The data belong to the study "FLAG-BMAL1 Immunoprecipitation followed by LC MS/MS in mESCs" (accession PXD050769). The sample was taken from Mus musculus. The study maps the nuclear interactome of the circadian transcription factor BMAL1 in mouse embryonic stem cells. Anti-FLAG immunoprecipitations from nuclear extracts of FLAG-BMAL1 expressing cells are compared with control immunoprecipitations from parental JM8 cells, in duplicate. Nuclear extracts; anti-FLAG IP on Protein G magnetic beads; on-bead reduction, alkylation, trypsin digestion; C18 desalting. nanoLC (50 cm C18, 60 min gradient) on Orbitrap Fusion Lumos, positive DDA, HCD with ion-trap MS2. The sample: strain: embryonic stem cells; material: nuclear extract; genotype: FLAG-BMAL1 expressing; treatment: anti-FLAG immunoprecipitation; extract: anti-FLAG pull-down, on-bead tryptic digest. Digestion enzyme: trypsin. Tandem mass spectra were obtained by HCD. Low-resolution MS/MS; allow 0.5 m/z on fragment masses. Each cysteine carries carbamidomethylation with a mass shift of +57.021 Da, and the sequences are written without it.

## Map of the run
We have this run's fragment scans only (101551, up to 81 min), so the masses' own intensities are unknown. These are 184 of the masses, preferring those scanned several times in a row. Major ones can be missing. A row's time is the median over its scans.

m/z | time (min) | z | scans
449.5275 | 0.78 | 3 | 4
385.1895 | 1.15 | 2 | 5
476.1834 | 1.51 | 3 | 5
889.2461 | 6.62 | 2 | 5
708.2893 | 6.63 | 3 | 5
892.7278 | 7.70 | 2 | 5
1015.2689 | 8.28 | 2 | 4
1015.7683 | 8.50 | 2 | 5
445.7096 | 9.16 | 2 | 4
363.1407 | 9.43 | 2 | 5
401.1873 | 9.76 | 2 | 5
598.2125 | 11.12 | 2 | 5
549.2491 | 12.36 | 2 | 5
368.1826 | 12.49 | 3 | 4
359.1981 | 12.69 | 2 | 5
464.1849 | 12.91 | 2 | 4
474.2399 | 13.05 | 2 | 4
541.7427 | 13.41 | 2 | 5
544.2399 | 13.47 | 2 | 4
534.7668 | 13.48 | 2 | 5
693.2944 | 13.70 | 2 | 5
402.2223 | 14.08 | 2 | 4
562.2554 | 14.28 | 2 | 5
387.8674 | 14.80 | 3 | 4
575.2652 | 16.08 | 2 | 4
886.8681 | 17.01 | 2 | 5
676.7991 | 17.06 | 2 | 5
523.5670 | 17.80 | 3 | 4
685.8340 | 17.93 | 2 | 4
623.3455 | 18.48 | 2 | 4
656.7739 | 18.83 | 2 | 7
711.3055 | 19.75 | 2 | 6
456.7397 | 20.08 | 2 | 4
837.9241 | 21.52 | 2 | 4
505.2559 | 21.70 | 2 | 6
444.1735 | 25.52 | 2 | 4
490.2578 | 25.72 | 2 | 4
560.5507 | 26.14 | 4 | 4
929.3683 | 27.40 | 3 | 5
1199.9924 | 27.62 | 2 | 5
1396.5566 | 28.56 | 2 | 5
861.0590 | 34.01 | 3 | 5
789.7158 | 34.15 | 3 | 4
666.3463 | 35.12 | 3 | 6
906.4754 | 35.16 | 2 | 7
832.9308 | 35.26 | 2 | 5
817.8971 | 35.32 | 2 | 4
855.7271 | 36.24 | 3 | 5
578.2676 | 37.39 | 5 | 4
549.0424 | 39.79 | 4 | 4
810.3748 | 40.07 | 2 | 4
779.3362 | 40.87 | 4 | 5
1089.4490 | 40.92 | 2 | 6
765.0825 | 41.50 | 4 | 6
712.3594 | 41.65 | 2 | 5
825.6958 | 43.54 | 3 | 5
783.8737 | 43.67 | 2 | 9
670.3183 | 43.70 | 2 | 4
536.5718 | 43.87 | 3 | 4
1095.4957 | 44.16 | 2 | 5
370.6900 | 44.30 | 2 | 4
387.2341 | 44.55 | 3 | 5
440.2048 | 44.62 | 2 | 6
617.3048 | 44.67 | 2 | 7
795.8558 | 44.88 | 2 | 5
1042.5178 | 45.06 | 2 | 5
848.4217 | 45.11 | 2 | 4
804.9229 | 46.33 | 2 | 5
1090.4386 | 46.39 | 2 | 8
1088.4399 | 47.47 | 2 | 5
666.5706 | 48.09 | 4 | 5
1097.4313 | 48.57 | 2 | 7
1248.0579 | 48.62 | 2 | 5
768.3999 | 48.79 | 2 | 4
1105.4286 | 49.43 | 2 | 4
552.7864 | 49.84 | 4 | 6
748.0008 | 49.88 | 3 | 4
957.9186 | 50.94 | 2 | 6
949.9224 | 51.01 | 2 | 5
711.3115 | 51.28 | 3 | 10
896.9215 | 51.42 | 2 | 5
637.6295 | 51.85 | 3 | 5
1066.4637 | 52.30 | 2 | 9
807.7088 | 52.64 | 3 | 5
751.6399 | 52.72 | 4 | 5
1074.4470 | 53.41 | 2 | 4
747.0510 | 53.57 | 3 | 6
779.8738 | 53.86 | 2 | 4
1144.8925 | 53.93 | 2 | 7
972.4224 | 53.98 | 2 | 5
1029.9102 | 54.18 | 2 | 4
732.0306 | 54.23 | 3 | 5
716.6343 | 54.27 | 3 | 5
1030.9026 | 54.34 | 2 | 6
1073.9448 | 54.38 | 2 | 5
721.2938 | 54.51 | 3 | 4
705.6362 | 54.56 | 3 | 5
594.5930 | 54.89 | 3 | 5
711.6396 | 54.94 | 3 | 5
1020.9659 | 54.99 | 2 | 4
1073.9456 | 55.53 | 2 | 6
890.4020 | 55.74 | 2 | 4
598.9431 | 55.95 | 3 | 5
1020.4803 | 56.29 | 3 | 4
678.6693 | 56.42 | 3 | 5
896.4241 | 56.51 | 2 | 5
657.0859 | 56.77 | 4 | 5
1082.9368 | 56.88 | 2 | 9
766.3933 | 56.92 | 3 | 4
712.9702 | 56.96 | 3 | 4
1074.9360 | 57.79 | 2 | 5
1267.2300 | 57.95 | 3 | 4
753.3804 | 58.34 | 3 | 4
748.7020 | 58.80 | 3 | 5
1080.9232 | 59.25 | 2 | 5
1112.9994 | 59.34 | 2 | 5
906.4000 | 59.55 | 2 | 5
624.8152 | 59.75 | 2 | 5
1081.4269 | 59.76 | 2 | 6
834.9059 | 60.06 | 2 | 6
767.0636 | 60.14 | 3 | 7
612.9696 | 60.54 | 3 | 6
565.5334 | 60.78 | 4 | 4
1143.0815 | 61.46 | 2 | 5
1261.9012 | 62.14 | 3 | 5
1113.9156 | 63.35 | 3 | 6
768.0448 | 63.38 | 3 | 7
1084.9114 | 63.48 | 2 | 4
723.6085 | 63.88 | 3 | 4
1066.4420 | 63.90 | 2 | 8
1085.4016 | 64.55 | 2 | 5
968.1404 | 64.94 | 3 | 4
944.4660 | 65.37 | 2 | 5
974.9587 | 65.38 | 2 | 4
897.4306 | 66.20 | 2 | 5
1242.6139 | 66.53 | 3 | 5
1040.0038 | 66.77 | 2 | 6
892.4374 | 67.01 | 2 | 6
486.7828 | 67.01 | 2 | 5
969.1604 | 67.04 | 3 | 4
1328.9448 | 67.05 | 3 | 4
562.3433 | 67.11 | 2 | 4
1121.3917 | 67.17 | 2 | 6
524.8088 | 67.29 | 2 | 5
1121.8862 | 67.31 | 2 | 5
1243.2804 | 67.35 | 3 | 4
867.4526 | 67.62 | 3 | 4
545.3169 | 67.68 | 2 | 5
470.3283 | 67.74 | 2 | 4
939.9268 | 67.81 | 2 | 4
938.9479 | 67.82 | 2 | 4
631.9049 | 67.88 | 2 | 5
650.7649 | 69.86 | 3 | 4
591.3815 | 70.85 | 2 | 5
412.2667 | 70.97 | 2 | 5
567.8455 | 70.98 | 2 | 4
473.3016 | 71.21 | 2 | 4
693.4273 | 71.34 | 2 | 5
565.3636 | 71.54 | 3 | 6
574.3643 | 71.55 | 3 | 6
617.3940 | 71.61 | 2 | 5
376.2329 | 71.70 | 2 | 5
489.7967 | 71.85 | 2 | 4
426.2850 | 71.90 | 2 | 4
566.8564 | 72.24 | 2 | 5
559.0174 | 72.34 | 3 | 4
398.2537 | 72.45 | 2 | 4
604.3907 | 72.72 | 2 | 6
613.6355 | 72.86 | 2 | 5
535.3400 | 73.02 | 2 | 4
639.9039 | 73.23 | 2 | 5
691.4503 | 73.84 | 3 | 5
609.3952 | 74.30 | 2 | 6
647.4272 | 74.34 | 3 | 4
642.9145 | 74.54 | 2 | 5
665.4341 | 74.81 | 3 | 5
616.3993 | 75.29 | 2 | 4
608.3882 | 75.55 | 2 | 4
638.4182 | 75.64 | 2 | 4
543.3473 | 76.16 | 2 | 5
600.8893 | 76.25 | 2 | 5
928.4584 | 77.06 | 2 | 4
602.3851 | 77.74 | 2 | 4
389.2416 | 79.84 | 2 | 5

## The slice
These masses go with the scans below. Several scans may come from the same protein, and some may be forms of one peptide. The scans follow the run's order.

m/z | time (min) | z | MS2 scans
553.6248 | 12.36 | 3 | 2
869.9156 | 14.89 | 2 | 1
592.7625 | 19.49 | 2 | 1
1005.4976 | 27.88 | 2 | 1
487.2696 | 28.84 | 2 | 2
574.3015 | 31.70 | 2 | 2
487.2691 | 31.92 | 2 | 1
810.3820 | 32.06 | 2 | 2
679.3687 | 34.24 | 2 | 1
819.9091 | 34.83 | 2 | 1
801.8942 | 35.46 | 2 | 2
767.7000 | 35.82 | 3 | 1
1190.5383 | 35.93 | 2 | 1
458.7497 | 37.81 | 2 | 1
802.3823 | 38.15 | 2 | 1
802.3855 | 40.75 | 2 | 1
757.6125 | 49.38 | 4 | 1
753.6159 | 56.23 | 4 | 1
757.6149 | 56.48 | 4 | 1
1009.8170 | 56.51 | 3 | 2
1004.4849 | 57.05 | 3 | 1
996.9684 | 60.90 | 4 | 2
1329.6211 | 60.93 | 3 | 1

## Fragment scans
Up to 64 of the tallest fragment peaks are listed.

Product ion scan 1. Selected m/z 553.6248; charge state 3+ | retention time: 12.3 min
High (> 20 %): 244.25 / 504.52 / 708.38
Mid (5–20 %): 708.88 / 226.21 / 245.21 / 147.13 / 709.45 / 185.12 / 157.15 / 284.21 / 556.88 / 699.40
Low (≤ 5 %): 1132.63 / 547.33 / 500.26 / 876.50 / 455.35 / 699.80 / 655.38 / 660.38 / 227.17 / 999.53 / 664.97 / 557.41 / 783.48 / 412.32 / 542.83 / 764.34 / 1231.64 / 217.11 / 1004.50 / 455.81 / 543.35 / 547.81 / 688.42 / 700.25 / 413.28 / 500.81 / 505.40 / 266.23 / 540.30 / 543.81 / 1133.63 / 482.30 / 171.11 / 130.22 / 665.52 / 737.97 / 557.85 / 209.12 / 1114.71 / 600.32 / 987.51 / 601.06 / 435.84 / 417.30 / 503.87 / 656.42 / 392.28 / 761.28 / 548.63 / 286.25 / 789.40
ID: SPVKQDKSEISTDPK (confidence 99%)
Source protein: Serine/arginine repetitive matrix protein 2 (Srrm2, Q8BTI8)
Ion assignments:
147.13,y1
157.15,a2
185.12,b2
226.21,y2-H2O
244.25,y2
266.23,b3-H2O
284.21,b3
412.32,b4
500.26,b9++
540.30,b5
547.33,y5
556.88,b10++
655.38,b6
656.42,b6 isotope
660.38,y6
688.42,y12++
699.40,b13-H2O++
708.38,b13++
783.48,b7
789.40,y7
876.50,y8
999.53,b9
1004.50,y9

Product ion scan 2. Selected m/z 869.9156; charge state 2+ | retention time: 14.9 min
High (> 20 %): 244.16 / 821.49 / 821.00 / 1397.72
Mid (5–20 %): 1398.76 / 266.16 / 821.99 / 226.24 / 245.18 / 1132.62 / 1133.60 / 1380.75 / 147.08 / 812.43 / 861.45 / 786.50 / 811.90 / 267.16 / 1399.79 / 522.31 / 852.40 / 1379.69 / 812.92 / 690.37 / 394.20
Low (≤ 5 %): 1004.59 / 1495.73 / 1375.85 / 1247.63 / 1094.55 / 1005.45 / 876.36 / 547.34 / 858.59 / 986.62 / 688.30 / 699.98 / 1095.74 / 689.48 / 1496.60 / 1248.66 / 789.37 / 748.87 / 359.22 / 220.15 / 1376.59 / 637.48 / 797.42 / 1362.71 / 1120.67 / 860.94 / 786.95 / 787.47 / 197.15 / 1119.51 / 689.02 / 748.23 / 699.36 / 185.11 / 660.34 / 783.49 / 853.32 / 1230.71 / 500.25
ID: no reliable match

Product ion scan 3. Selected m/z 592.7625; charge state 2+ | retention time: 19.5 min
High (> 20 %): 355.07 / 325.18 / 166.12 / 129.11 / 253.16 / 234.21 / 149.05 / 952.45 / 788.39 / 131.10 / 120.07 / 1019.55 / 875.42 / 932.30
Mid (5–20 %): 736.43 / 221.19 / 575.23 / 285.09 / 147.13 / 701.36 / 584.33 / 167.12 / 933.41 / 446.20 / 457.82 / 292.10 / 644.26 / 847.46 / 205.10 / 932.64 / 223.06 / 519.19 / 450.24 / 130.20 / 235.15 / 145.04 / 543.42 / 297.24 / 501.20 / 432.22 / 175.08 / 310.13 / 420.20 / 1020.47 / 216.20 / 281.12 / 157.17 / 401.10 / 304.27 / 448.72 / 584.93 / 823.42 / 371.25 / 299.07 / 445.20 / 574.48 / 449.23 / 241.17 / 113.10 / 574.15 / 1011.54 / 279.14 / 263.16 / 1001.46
ID: SRDSPTGSSGSF (confidence 99%)
Source protein: Serine/arginine repetitive matrix protein 2 (Srrm2, Q8BTI8)
Ion assignments:
120.07,F immonium
166.12,y1
216.20,a2
253.16,y2
310.13,y3
446.20,b4
543.42,b5
644.26,b6
701.36,b7
788.39,b8
847.46,a9
875.42,b9
932.30,b10
1001.46,b11-H2O
1019.55,b11
1020.47,b11 isotope

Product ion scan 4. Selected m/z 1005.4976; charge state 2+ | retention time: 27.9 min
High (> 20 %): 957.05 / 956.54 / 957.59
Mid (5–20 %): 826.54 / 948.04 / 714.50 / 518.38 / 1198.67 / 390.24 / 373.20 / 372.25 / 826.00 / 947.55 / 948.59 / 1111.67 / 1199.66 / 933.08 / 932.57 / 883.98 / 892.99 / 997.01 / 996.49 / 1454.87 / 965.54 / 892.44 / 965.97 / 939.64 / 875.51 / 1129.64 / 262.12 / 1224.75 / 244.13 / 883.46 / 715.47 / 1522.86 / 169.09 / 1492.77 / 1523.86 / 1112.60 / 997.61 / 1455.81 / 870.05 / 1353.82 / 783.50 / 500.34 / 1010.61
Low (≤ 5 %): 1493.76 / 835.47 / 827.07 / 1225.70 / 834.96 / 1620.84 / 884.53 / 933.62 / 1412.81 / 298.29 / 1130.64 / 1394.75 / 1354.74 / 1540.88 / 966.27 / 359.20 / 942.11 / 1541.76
ID: SSSPVTELTARS[+79.9663]PVKQDK (confidence 70%); SSS[+79.9663]PVTELTARSPVKQDK (confidence 15%)
The peaks do not settle the modification site.
Source protein: Serine/arginine repetitive matrix protein 2 (Srrm2, Q8BTI8)
Ion assignments (top candidate):
359.20,b4
372.25,y3-H2O
373.20,y3-NH3
390.24,y3
500.34,y4-H2O
518.38,y4
714.50,y6
715.47,y6 isotope
826.00,b16-H3PO4++ or y15-H3PO4++
939.64,y8-H3PO4
956.54,parent-H3PO4++
1010.61,y9-H3PO4
1111.67,y10-H3PO4 or b11-H2O
1129.64,b11
1130.64,b11 isotope
1198.67,b12-H3PO4
1199.66,b12-H3PO4 isotope
1224.75,y11-H3PO4
1225.70,y11-H3PO4 isotope
1353.82,y12-H3PO4
1354.74,y12-H3PO4 isotope
1394.75,b14-H3PO4
1454.87,y13-H3PO4
1455.81,y13-H3PO4 isotope
1492.77,b14
1493.76,b14 isotope
1522.86,b15-H3PO4
1523.86,b15-H3PO4 isotope
1620.84,b15

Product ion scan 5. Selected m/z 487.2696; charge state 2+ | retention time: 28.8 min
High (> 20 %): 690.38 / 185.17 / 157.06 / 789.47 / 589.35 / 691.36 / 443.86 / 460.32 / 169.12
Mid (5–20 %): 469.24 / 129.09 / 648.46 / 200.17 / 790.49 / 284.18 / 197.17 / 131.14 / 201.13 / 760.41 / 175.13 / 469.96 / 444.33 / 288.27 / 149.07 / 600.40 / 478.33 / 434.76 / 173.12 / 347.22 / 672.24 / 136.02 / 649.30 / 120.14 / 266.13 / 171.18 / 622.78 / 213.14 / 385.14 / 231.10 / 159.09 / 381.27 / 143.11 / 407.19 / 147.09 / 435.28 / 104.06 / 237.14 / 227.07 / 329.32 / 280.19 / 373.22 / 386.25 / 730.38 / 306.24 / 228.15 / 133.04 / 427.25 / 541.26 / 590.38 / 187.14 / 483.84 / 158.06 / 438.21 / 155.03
ID: SPVTELTAR (confidence 99%)
Source protein: Serine/arginine repetitive matrix protein 2 (Srrm2, Q8BTI8)
Ion assignments:
157.06,a2
175.13,y1
185.17,b2
266.13,b3-H2O
284.18,b3
347.22,y3
385.14,b4
443.86,y8++
460.32,y4
478.33,parent-H2O++
589.35,y5
590.38,y5 isotope
690.38,y6
691.36,y6 isotope
789.47,y7
790.49,y7 isotope

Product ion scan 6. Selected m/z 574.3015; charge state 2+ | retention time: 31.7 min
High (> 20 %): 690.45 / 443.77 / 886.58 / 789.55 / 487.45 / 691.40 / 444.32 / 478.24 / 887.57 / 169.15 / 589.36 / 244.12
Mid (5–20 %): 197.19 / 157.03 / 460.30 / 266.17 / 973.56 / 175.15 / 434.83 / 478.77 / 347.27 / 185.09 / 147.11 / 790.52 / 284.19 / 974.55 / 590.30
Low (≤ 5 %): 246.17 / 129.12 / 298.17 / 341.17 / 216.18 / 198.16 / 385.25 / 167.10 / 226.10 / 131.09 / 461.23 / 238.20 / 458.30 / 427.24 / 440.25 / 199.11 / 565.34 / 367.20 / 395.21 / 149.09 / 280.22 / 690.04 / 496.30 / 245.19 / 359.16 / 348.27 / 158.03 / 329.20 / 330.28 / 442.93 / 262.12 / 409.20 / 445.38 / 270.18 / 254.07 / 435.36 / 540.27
Relative to scan 5, the neutral mass is about 174.06 Da heavier. Shared peaks include that scan's y3, y4, y5, y6, y7 and y8++. Moved by the same mass: scan 5's b3 to 458.30 (b5 here).
ID: SSSPVTELTAR (confidence 99%)
Source protein: Serine/arginine repetitive matrix protein 2 (Srrm2, Q8BTI8)
Ion assignments:
147.11,a2
157.03,b2-H2O
175.15,b2 or y1
244.12,b3-H2O
246.17,y2
262.12,b3
341.17,b4-H2O
347.27,y3
395.21,y7++
434.83,y8-H2O++
440.25,b5-H2O
443.77,y8++
458.30,b5
460.30,y4
461.23,y4 isotope
487.45,y9++
565.34,parent-H2O++
589.36,y5
590.30,y5 isotope
690.45,y6
691.40,y6 isotope
789.55,y7
790.52,y7 isotope
886.58,y8
887.57,y8 isotope
973.56,y9 or b10

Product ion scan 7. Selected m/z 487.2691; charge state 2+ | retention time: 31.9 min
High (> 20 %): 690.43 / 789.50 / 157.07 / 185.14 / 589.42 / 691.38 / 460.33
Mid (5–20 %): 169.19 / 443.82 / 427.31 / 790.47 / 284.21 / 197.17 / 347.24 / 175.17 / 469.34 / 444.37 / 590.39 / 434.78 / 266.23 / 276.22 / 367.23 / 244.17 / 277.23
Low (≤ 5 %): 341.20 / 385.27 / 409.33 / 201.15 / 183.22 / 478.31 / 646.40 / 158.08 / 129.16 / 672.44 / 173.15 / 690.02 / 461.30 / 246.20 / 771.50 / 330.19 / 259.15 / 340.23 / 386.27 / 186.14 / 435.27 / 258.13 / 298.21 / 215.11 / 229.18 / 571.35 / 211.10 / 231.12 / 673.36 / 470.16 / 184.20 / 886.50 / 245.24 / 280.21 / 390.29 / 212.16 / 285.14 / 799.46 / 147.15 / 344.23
Same precursor as scan 5, but 3 min later. The peaks in common include that scan's b4, y1, y3, y4, y5, y6, y7 and y8++.
ID: SPVTELTAR (confidence 99%)
Source protein: Serine/arginine repetitive matrix protein 2 (Srrm2, Q8BTI8)
Ion assignments:
157.07,a2
175.17,y1
185.14,b2
229.18,y2-NH3
246.20,y2
266.23,b3-H2O
284.21,b3
330.19,y3-NH3
347.24,y3
367.23,b4-H2O
385.27,b4
443.82,y8++
460.33,y4
461.30,y4 isotope
478.31,parent-H2O++
571.35,y5-H2O
589.42,y5
590.39,y5 isotope
672.44,y6-H2O
690.43,y6
691.38,y6 isotope
789.50,y7
790.47,y7 isotope
799.46,b8

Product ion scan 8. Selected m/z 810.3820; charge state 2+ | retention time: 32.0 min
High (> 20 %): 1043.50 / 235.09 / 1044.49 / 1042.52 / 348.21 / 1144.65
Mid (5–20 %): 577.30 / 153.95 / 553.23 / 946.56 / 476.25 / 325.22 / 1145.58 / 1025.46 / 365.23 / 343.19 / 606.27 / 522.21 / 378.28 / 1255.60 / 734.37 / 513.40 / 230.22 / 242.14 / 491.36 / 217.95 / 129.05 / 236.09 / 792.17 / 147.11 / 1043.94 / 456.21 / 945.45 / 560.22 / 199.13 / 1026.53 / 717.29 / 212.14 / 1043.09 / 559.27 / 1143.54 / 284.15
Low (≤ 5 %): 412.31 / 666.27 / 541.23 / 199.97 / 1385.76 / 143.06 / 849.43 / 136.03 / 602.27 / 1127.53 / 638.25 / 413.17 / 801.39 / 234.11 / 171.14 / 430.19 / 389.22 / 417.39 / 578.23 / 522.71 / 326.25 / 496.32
ID: SM[+15.9949]LQTPPDQN[+0.9840]LSGSK (confidence 98%)
Source protein: Serine/arginine repetitive matrix protein 2 (Srrm2, Q8BTI8)
Ion assignments:
129.05,y1-H2O
147.11,y1
234.11,y2
235.09,b2
348.21,b3
378.28,y4
476.25,b4
491.36,y5
522.21,y10++
559.27,b5-H2O
560.22,b5-NH3
577.30,b5
578.23,b5 isotope
606.27,y6
717.29,y7-NH3
734.37,y7
801.39,parent-H2O++
849.43,y8
946.56,y9
1025.46,y10-H2O
1043.50,y10
1127.53,y11-NH3
1144.65,y11
1145.58,y11 isotope
1255.60,y12-NH3
1385.76,y13

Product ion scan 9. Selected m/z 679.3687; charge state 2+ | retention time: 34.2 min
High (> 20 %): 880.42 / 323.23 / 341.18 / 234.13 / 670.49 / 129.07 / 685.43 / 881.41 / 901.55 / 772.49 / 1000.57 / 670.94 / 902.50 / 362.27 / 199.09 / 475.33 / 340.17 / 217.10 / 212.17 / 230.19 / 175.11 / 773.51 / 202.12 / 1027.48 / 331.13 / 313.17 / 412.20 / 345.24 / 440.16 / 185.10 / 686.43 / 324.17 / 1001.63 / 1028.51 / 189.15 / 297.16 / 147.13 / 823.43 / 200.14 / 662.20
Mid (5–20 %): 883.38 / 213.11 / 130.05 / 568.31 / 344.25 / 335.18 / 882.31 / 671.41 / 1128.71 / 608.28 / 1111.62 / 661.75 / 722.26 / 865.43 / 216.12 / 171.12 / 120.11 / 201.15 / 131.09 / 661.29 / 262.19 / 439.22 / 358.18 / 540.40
ID: QTQVESPLLQSK (confidence 99%)
Source protein: Serine/arginine repetitive matrix protein 2 (Srrm2, Q8BTI8)
Ion assignments:
129.07,y1-H2O
147.13,y1
202.12,a2
212.17,b2-H2O
216.12,y2-H2O
230.19,b2
234.13,y2
340.17,b3-H2O
341.18,b3-NH3
344.25,y3-H2O
345.24,y3-NH3
358.18,b3
362.27,y3
439.22,b4-H2O
440.16,b4-NH3
475.33,y4
568.31,b5-H2O
670.49,parent-H2O++
685.43,y6
686.43,y6 isotope
772.49,y7
773.51,y7 isotope
865.43,b8-H2O
901.55,y8
902.50,y8 isotope
1000.57,y9
1001.63,y9 isotope
1111.62,y10-NH3
1128.71,y10

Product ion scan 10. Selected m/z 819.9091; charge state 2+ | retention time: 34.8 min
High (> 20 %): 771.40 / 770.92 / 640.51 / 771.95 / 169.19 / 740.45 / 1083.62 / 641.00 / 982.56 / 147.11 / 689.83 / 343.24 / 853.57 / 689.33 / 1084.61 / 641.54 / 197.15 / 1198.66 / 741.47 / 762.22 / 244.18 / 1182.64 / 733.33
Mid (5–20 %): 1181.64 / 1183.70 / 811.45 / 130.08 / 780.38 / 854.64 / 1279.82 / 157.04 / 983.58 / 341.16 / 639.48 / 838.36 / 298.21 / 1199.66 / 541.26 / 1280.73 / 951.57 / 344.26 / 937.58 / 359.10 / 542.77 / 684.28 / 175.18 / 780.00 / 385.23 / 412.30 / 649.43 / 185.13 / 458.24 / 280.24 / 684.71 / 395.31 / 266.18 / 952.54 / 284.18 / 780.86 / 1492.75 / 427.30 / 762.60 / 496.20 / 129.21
Against scan 6, this peptide measures about 491.22 Da heavier. Shared peaks include that scan's b5. Shifted by that mass, divided by the ion's charge: that scan's y3 to 838.36 (y7 here), y4 to 951.57 (y8 here), y6 to 1181.64 (y10 here), y7++ to 641.00 (y11++ here), y8++ to 689.83 (y12++ here).
ID: SSSPVTELTARS[+79.9663]PVK (confidence 99%)
Source protein: Serine/arginine repetitive matrix protein 2 (Srrm2, Q8BTI8)
Ion assignments:
129.21,y1-H2O
130.08,y1-NH3
147.11,y1 or a2
157.04,b2-H2O
175.18,b2
244.18,b3-H2O
341.16,b4-H2O
343.24,y3
359.10,b4
412.30,y4-H3PO4
427.30,y8-H3PO4++
458.24,b5
541.26,b6-H2O
639.48,y6-H3PO4
640.51,y12-H3PO4++
641.00,y11++
689.83,y12++
740.45,y7-H3PO4
741.47,y7-H3PO4 isotope
771.40,parent-H3PO4++
838.36,y7
853.57,y8-H3PO4
854.64,y8-H3PO4 isotope
951.57,y8
952.54,y8 isotope
982.56,y9-H3PO4
983.58,y9-H3PO4 isotope
1083.62,y10-H3PO4
1084.61,y10-H3PO4 isotope
1181.64,y10
1182.64,y11-H3PO4
1183.70,y11-H3PO4 isotope
1198.66,b12-H3PO4
1199.66,b12-H3PO4 isotope
1279.82,y12-H3PO4
1492.75,b14

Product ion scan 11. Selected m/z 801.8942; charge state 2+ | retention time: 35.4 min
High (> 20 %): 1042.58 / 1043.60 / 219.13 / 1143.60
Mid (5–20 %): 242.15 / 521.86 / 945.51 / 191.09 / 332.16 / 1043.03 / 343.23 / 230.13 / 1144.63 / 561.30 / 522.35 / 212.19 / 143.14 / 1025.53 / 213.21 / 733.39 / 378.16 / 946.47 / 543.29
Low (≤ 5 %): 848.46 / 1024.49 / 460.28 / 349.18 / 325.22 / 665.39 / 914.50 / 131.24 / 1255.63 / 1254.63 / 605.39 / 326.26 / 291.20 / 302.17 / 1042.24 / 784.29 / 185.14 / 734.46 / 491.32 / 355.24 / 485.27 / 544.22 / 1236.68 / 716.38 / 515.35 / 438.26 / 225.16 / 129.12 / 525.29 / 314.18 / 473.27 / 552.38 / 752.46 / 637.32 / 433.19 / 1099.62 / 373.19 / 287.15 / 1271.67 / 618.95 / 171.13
Relative to scan 8, the neutral mass is about 16.98 Da lighter. Shared peaks include scan 8's y4, y5 and y10++.
ID: SMLQTPPDQNLSGSK (confidence 99%)
Source protein: Serine/arginine repetitive matrix protein 2 (Srrm2, Q8BTI8)
Ion assignments:
129.12,y1-H2O
191.09,a2
219.13,b2
291.20,y3
314.18,b3-H2O
332.16,b3
378.16,y4
460.28,b4
491.32,y5
521.86,y10++
543.29,b5-H2O
561.30,b5
605.39,y6
716.38,y7-NH3
733.39,y7
734.46,y7 isotope
848.46,y8
945.51,y9
946.47,y9 isotope
1024.49,y10-H2O
1025.53,y10-NH3
1042.58,y10
1143.60,y11
1144.63,y11 isotope
1254.63,y12-NH3
1271.67,y12

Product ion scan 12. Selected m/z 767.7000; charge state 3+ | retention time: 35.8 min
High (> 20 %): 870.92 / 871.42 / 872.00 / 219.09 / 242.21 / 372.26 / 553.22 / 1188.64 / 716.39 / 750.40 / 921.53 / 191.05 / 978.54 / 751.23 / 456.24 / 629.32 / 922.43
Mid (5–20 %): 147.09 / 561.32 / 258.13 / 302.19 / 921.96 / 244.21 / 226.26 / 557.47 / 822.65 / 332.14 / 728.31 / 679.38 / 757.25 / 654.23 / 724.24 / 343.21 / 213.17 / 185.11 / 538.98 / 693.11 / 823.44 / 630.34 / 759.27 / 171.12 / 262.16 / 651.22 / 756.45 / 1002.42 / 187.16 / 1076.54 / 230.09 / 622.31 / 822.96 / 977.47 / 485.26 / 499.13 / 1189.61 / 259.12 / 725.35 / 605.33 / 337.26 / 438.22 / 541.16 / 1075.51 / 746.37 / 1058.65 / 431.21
Against scan 11, the neutral mass is about 698.30 Da heavier. The peaks in common include scan 11's b2, b3 and b5. Moved by the same mass, divided by the ion's charge: scan 11's y10++ to 870.92 (y16++ here).
ID: SMLQTPPDQN[+0.9840]LSGSKSPCPQK (confidence 55%); SMLQTPPDQ[+0.9840]NLSGSKSPCPQK (confidence 10%)
The peaks do not settle the modification site.
Source protein: Serine/arginine repetitive matrix protein 2 (Srrm2, Q8BTI8), if the peptide is right
Ion assignments (top candidate):
147.09,y1
191.05,a2
219.09,b2
258.13,y2-NH3
332.14,b3
372.26,y3
557.47,b10++
561.32,b5
629.32,y5
716.39,y6
822.65,y15++
870.92,y16++
921.53,y17++
1075.51,y10
1188.64,y11
1189.61,y11 isotope

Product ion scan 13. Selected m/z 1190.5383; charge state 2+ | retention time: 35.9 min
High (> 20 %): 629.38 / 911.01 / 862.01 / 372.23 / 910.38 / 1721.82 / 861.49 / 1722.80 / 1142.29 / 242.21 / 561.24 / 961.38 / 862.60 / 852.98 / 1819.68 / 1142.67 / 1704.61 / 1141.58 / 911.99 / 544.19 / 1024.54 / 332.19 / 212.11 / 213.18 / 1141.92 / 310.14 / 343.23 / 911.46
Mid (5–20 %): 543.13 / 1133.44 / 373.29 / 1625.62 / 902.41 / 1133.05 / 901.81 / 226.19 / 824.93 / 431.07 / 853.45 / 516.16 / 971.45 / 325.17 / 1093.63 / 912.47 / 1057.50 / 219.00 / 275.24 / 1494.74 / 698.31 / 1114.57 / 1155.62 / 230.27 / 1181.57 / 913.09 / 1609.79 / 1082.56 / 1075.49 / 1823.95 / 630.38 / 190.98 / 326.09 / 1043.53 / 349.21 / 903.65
Compared with scan 11, the neutral mass is about 777.29 Da heavier. Shared peaks include that scan's b2, b3 and b5. Moved by the same mass, divided by the ion's charge: that scan's y4 to 1155.62 (y10 here), y8 to 1625.62 (y14 here), y9 to 1722.80 (y15 here), y10 to 1819.68 (y16 here), y10++ to 910.38 (y16++ here).
ID: SMLQTPPDQNLSGSKS[+79.9663]PCPQK (confidence 90%); SMLQTPPDQNLSGS[+79.9663]KSPCPQK (confidence 5%)
The peaks do not settle the modification site.
Source protein: Serine/arginine repetitive matrix protein 2 (Srrm2, Q8BTI8)
Ion assignments (top candidate):
190.98,a2
219.00,b2
275.24,y2
332.19,b3
372.23,y3
373.29,y3 isotope
543.13,b5-H2O
544.19,b5-NH3
561.24,b5
629.38,y5
698.31,y6-H3PO4
853.45,b8-NH3
861.49,y16-H3PO4++
862.01,y15++
910.38,y16++
961.38,y17++
1057.50,y10-H3PO4
1141.58,parent-H3PO4++
1155.62,y10
1181.57,parent-H2O++
1625.62,y14
1721.82,y16-H3PO4
1722.80,y15
1819.68,y16

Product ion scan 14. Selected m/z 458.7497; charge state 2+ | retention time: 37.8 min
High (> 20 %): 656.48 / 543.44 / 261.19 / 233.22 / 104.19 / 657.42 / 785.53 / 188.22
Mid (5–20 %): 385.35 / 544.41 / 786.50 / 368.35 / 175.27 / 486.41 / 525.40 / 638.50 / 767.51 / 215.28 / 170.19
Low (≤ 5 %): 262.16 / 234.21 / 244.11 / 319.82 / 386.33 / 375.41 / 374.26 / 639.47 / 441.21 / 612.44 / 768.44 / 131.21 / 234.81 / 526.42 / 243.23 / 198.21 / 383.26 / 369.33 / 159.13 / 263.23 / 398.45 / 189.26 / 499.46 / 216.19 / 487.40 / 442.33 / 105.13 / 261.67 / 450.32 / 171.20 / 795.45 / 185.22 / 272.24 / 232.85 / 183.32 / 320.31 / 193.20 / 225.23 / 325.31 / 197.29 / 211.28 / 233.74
ID: MELGTPLR (confidence 99%)
Source protein: Serine/arginine repetitive matrix protein 2 (Srrm2, Q8BTI8)
Ion assignments:
175.27,y1
233.22,a2
243.23,b2-H2O
261.19,b2
319.82,y6-H2O++
368.35,y3-NH3
369.33,y3-NH3 isotope
374.26,b3
385.35,y3
386.33,y3 isotope
486.41,y4
487.40,y4 isotope
525.40,y5-H2O
543.44,y5
544.41,y5 isotope
638.50,y6-H2O
656.48,y6
657.42,y6 isotope
767.51,y7-H2O
785.53,y7
786.50,y7 isotope

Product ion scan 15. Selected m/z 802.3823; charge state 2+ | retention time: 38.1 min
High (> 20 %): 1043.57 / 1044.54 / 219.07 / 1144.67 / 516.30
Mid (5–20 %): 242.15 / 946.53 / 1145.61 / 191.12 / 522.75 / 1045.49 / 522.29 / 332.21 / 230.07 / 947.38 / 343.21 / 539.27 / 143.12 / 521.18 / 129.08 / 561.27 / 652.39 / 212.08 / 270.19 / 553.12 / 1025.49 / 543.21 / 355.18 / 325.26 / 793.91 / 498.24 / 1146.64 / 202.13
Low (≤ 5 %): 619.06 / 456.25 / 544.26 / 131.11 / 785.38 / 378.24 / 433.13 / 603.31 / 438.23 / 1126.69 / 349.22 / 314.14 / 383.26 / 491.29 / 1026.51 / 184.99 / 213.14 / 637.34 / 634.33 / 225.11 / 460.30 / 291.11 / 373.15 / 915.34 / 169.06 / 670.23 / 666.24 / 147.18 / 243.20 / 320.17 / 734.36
Compared with scan 11, this peptide measures about 0.98 Da heavier. The peaks in common include scan 11's b2, b3, b4, b5, y3, y4 and y5.
ID: SMLQTPPDQN[+0.9840]LSGSK (confidence 75%); SMLQTPPDQ[+0.9840]NLSGSK (confidence 20%)
The peaks do not settle the modification site.
Source protein: Serine/arginine repetitive matrix protein 2 (Srrm2, Q8BTI8)
Ion assignments (top candidate):
129.08,y1-H2O
147.18,y1
191.12,a2
219.07,b2
291.11,y3
314.14,b3-H2O
332.21,b3
378.24,y4
460.30,b4
491.29,y5
522.75,y10++
561.27,b5
734.36,y7
946.53,y9
947.38,y9 isotope
1025.49,y10-H2O
1043.57,y10
1044.54,y10 isotope
1144.67,y11
1145.61,y11 isotope

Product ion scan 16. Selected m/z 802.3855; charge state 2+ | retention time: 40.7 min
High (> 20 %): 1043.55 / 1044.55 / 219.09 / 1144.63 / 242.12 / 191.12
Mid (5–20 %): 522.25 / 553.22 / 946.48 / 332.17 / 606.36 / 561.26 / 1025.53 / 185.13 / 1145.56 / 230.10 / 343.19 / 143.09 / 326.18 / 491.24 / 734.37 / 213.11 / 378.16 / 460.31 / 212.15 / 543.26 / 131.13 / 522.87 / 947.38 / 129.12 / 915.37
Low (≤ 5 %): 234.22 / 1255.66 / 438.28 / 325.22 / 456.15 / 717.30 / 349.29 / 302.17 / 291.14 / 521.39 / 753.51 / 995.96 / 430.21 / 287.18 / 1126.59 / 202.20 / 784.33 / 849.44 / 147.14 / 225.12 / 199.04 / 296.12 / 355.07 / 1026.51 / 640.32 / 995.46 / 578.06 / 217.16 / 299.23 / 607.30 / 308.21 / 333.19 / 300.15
Compared with scan 11, the neutral mass is about 0.98 Da heavier. Shared peaks include scan 11's b2, b3, b4, b5, y3, y4, y5 and y10++.
ID: SMLQTPPDQN[+0.9840]LSGSK (confidence 98%)
Source protein: Serine/arginine repetitive matrix protein 2 (Srrm2, Q8BTI8)
Ion assignments:
129.12,y1-H2O
147.14,y1
191.12,a2
217.16,y2-NH3
219.09,b2
234.22,y2
291.14,y3
332.17,b3
378.16,y4
460.31,b4
491.24,y5
522.25,y10++
543.26,b5-H2O
561.26,b5
606.36,y6
607.30,y6 isotope
640.32,b6-H2O
717.30,y7-NH3
734.37,y7
849.44,y8
946.48,y9
947.38,y9 isotope
1025.53,y10-H2O
1043.55,y10
1044.55,y10 isotope
1126.59,y11-H2O
1144.63,y11
1145.56,y11 isotope
1255.66,y12-NH3

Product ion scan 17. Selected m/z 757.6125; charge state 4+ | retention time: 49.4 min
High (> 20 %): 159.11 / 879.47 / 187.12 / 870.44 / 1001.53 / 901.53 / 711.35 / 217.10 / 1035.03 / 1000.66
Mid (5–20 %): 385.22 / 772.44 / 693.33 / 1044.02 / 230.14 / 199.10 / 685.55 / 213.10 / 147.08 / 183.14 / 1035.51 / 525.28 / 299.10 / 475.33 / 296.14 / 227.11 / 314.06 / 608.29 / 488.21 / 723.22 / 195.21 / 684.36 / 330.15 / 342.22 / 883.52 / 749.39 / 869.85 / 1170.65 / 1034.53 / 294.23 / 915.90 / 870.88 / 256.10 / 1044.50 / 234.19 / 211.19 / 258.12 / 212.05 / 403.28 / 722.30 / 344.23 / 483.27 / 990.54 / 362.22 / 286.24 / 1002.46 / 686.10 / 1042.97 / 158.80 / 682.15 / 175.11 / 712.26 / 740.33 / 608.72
Relative to scan 9, this peptide measures about 1669.70 Da heavier. Recurring here: that scan's y1, y2, y3, y4, y6, y7, y8 and y9.
ID: GHTQTWPDTSSPEVM[+15.9949]QTQVESPLLQSK (confidence 99%)
Source protein: Serine/arginine repetitive matrix protein 2 (Srrm2, Q8BTI8)
Ion assignments:
147.08,y1
159.11,W immonium
195.21,b2
217.10,y2-NH3
234.19,y2
296.14,b3
344.23,y3-H2O
362.22,y3
475.33,y4
525.28,b5
685.55,y6
693.33,b6-H2O
711.35,b6
712.26,b6 isotope
772.44,y7
883.52,y8-H2O
901.53,y8
1000.66,y9

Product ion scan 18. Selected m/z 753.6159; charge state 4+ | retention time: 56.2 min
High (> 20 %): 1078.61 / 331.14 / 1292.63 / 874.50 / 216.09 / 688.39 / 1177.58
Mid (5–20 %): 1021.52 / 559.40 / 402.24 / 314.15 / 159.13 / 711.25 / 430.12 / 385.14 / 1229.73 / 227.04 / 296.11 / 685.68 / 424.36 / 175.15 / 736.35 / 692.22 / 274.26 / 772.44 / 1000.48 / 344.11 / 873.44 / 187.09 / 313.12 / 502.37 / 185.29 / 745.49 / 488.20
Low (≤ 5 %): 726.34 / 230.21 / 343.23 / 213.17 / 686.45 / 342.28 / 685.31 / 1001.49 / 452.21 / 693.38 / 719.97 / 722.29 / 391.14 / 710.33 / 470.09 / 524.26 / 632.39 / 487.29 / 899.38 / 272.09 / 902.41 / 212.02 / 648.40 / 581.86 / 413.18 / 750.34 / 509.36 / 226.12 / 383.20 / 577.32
Relative to scan 17, this peptide measures about 15.99 Da lighter. Recurring here: that scan's b3, b6, y6, y7 and y9.
ID: GHTQTWPDTSSPEVMQTQVESPLLQSK (confidence 90%)
Source protein: Serine/arginine repetitive matrix protein 2 (Srrm2, Q8BTI8)
Ion assignments:
159.13,W immonium
216.09,y2-H2O
296.11,b3
344.11,y3-H2O
424.36,b4
648.40,b12++
685.31,y6
711.25,b6
772.44,y7
1000.48,y9
1001.49,y9 isotope
1229.73,y11

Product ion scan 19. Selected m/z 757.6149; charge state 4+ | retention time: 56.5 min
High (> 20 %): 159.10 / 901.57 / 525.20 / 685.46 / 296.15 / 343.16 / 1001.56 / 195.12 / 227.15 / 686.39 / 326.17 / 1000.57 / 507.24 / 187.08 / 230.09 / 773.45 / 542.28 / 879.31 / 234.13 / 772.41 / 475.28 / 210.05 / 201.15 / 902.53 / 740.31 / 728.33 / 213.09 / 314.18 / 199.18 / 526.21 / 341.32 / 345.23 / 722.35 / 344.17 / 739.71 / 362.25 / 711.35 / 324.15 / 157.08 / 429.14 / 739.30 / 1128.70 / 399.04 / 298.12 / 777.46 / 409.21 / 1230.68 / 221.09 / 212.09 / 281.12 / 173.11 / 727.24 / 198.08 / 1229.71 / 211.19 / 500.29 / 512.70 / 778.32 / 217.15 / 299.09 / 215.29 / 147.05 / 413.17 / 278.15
The same precursor as scan 17, but 7 min later. Recurring here: scan 17's y1, y2, y3, y4, y6, y7, y8 and y9.
ID: GHTQTWPDTSSPEVM[+15.9949]QTQVESPLLQSK (confidence 98%)
Source protein: Serine/arginine repetitive matrix protein 2 (Srrm2, Q8BTI8)
Ion assignments:
147.05,y1
159.10,W immonium
195.12,b2
217.15,y2-NH3
234.13,y2
278.15,b3-H2O
296.15,b3
362.25,y3
475.28,y4
507.24,b5-H2O
512.70,b9++
525.20,b5
526.21,b5 isotope
685.46,y6
711.35,b6
772.41,y7
901.57,y8
902.53,y8 isotope
1000.57,y9
1128.70,y10 or b20++
1229.71,y11

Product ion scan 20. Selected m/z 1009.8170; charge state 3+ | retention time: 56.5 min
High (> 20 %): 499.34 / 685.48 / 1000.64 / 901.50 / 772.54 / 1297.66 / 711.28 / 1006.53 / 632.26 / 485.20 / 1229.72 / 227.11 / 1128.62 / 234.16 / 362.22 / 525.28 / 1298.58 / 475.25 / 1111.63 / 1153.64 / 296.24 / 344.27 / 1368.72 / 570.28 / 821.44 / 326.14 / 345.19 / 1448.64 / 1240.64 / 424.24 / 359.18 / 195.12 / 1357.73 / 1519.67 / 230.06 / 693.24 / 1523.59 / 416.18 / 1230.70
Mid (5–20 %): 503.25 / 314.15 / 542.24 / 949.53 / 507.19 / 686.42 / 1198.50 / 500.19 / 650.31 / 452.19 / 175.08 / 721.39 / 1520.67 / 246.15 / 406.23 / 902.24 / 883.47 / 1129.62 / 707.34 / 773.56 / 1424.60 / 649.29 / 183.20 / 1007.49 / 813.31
The same neutral mass as scan 19, in a different charge state and at about the same time. Recurring here: scan 19's y2, y3, y4, y6, y7, y8, y9 and y11.
ID: GHTQTWPDTSSPEVM[+15.9949]QTQVESPLLQSK (confidence 99%)
Source protein: Serine/arginine repetitive matrix protein 2 (Srrm2, Q8BTI8)
Ion assignments:
195.12,b2
234.16,y2
296.24,b3
344.27,y3-H2O
362.22,y3
406.23,b4-H2O
424.24,b4
475.25,y4
507.19,b5-H2O
525.28,b5
685.48,y6
686.42,y6 isotope
711.28,b6
772.54,y7
773.56,y7 isotope
883.47,y8-H2O
901.50,y8
1000.64,y9
1111.63,b10 or y10-NH3
1128.62,y10
1129.62,y10 isotope
1198.50,b11
1229.72,y11
1230.70,y11 isotope
1357.73,y12
1424.60,b13
1523.59,b14

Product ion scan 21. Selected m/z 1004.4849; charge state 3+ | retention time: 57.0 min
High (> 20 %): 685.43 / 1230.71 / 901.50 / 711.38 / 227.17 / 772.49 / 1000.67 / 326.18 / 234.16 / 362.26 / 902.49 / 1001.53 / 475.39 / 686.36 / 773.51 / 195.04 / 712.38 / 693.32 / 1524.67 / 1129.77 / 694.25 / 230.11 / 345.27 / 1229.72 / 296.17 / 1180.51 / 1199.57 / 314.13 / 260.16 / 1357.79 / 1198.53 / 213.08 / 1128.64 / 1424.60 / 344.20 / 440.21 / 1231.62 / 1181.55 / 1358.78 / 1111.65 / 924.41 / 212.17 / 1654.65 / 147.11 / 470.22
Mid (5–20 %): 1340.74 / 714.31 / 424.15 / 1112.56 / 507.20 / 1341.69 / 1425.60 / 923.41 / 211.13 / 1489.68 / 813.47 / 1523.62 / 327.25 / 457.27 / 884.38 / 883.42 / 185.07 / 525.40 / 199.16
Same neutral mass as scan 18, at another charge. Shared peaks include that scan's b3, b4, b6, y6, y7, y9 and y11.
ID: GHTQTWPDTSSPEVMQTQVESPLLQSK (confidence 99%)
Source protein: Serine/arginine repetitive matrix protein 2 (Srrm2, Q8BTI8)
Ion assignments:
147.11,y1
195.04,b2
234.16,y2
296.17,b3
344.20,y3-H2O
362.26,y3
424.15,b4
457.27,y4-H2O
475.39,y4
507.20,b5-H2O
525.40,b5
685.43,y6
686.36,y6 isotope
693.32,b6-H2O
711.38,b6
712.38,b6 isotope
772.49,y7
773.51,y7 isotope
901.50,y8
902.49,y8 isotope
923.41,b8
1000.67,y9
1001.53,y9 isotope
1128.64,y10
1180.51,b11-H2O
1198.53,b11
1229.72,y11
1340.74,y12-NH3
1341.69,y12-NH3 isotope
1357.79,y12
1424.60,b13
1425.60,b13 isotope
1523.62,b14
1654.65,b15

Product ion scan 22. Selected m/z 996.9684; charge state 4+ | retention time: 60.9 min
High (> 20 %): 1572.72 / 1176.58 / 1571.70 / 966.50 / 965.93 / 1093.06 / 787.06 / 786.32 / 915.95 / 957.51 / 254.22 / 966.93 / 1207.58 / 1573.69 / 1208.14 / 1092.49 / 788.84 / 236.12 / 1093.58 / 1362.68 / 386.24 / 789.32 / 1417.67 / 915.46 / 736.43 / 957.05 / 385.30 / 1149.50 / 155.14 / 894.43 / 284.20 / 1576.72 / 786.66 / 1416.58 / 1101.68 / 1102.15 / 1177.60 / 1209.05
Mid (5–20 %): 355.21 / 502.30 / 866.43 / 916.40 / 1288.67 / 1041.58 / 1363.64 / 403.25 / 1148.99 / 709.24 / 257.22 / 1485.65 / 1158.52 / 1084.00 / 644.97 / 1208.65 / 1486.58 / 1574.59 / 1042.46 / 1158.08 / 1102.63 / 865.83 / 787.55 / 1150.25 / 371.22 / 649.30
ID: SRDSPTGSSGSFHLCPGVTPSSIVPGESCFSASFVQQK (confidence 90%)
Source protein: Serine/arginine repetitive matrix protein 2 (Srrm2, Q8BTI8)
Ion assignments:
257.22,y2-H2O
385.30,y3-H2O
386.24,y3-NH3
403.25,y3
502.30,y4
644.97,y11++
649.30,y5
709.24,b14++ or y12++
736.43,y6
786.32,y14++
788.84,b15++
865.83,b17++
894.43,y8
915.46,b18++ or b10-NH3
957.05,b19-H2O++
965.93,b19++
1041.58,y9
1042.46,y9 isotope
1084.00,b32+++
1092.49,b22-H2O++
1101.68,b22++
1158.52,b23++
1207.58,b24++
1288.67,y11
1416.58,b14
1417.67,y12
1571.70,y14
1572.72,y14 isotope
1576.72,b15

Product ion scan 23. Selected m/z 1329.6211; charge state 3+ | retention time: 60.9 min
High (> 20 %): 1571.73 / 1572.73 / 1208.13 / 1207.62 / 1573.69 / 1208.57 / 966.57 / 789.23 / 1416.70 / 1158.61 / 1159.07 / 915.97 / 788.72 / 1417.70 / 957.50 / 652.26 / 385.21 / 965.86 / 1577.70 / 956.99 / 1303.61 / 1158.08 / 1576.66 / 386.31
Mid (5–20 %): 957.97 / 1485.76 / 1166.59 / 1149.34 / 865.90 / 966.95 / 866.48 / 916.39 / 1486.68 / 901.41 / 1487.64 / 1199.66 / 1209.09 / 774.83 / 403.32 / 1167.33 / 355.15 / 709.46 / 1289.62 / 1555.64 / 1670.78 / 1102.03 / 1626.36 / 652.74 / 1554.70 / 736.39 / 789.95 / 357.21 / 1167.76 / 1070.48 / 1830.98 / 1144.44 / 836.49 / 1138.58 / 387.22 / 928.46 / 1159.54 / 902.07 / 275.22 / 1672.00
ID: SRDSPTGSSGSFHLCPGVTPSSIVPGESCFSASFVQQK isolated at M+2 (confidence 90%)
Source protein: Serine/arginine repetitive matrix protein 2 (Srrm2, Q8BTI8)
Ion assignments:
275.22,y2
385.21,y3-H2O
403.32,y3
652.26,b13++
736.39,y6
789.23,b15++
865.90,b17++
956.99,b19-H2O++
965.86,b19++
1138.58,a12
1158.08,b23++
1166.59,b12
1207.62,b24++
1303.61,b13
1416.70,b14
1417.70,y12
1554.70,y14-NH3
1555.64,y29++
1571.73,y14
1572.73,y14 isotope
1576.66,b15
1577.70,b15 isotope
1670.78,y15

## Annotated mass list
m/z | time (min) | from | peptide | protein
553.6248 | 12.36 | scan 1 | SPVKQDKSEISTDPK | Srrm2
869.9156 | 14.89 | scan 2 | not assigned | -
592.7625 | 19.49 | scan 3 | SRDSPTGSSGSF | Srrm2
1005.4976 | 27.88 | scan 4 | SSSPVTELTARS[+79.9663]PVKQDK (site uncertain) | Srrm2
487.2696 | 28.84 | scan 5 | SPVTELTAR | Srrm2
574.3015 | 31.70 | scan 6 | SSSPVTELTAR | Srrm2
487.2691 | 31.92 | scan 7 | SPVTELTAR | Srrm2
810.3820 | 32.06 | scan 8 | SM[+15.9949]LQTPPDQN[+0.9840]LSGSK | Srrm2
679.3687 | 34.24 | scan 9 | QTQVESPLLQSK | Srrm2
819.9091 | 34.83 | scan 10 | SSSPVTELTARS[+79.9663]PVK | Srrm2
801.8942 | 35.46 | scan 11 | SMLQTPPDQNLSGSK | Srrm2
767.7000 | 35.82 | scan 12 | SMLQTPPDQN[+0.9840]LSGSKSPCPQK (uncertain) | Srrm2, if the peptide is right
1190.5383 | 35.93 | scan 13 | SMLQTPPDQNLSGSKS[+79.9663]PCPQK (site uncertain) | Srrm2
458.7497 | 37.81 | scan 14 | MELGTPLR | Srrm2
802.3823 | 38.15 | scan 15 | SMLQTPPDQN[+0.9840]LSGSK (site uncertain) | Srrm2
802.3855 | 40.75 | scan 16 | SMLQTPPDQN[+0.9840]LSGSK | Srrm2
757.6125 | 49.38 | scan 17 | GHTQTWPDTSSPEVM[+15.9949]QTQVESPLLQSK | Srrm2
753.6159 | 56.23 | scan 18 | GHTQTWPDTSSPEVMQTQVESPLLQSK | Srrm2
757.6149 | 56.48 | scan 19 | GHTQTWPDTSSPEVM[+15.9949]QTQVESPLLQSK | Srrm2
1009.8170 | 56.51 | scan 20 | GHTQTWPDTSSPEVM[+15.9949]QTQVESPLLQSK | Srrm2
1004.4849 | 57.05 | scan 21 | GHTQTWPDTSSPEVMQTQVESPLLQSK | Srrm2
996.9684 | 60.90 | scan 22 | SRDSPTGSSGSFHLCPGVTPSSIVPGESCFSASFVQQK | Srrm2
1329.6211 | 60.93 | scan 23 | SRDSPTGSSGSFHLCPGVTPSSIVPGESCFSASFVQQK isolated at M+2 | Srrm2

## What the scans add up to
- Scans 1, 3, 4, 5, 6, 7, 8, 9, 10, 11, 13, 14, 15, 16, 17, 18, 19, 20, 21, 22 and 23: 12 peptides of Serine/arginine repetitive matrix protein 2 (Srrm2, Q8BTI8). These scans cover residues 951-958, 969-1054 and 1066-1091 of its 2703 residues. Scan 12 may belong here too.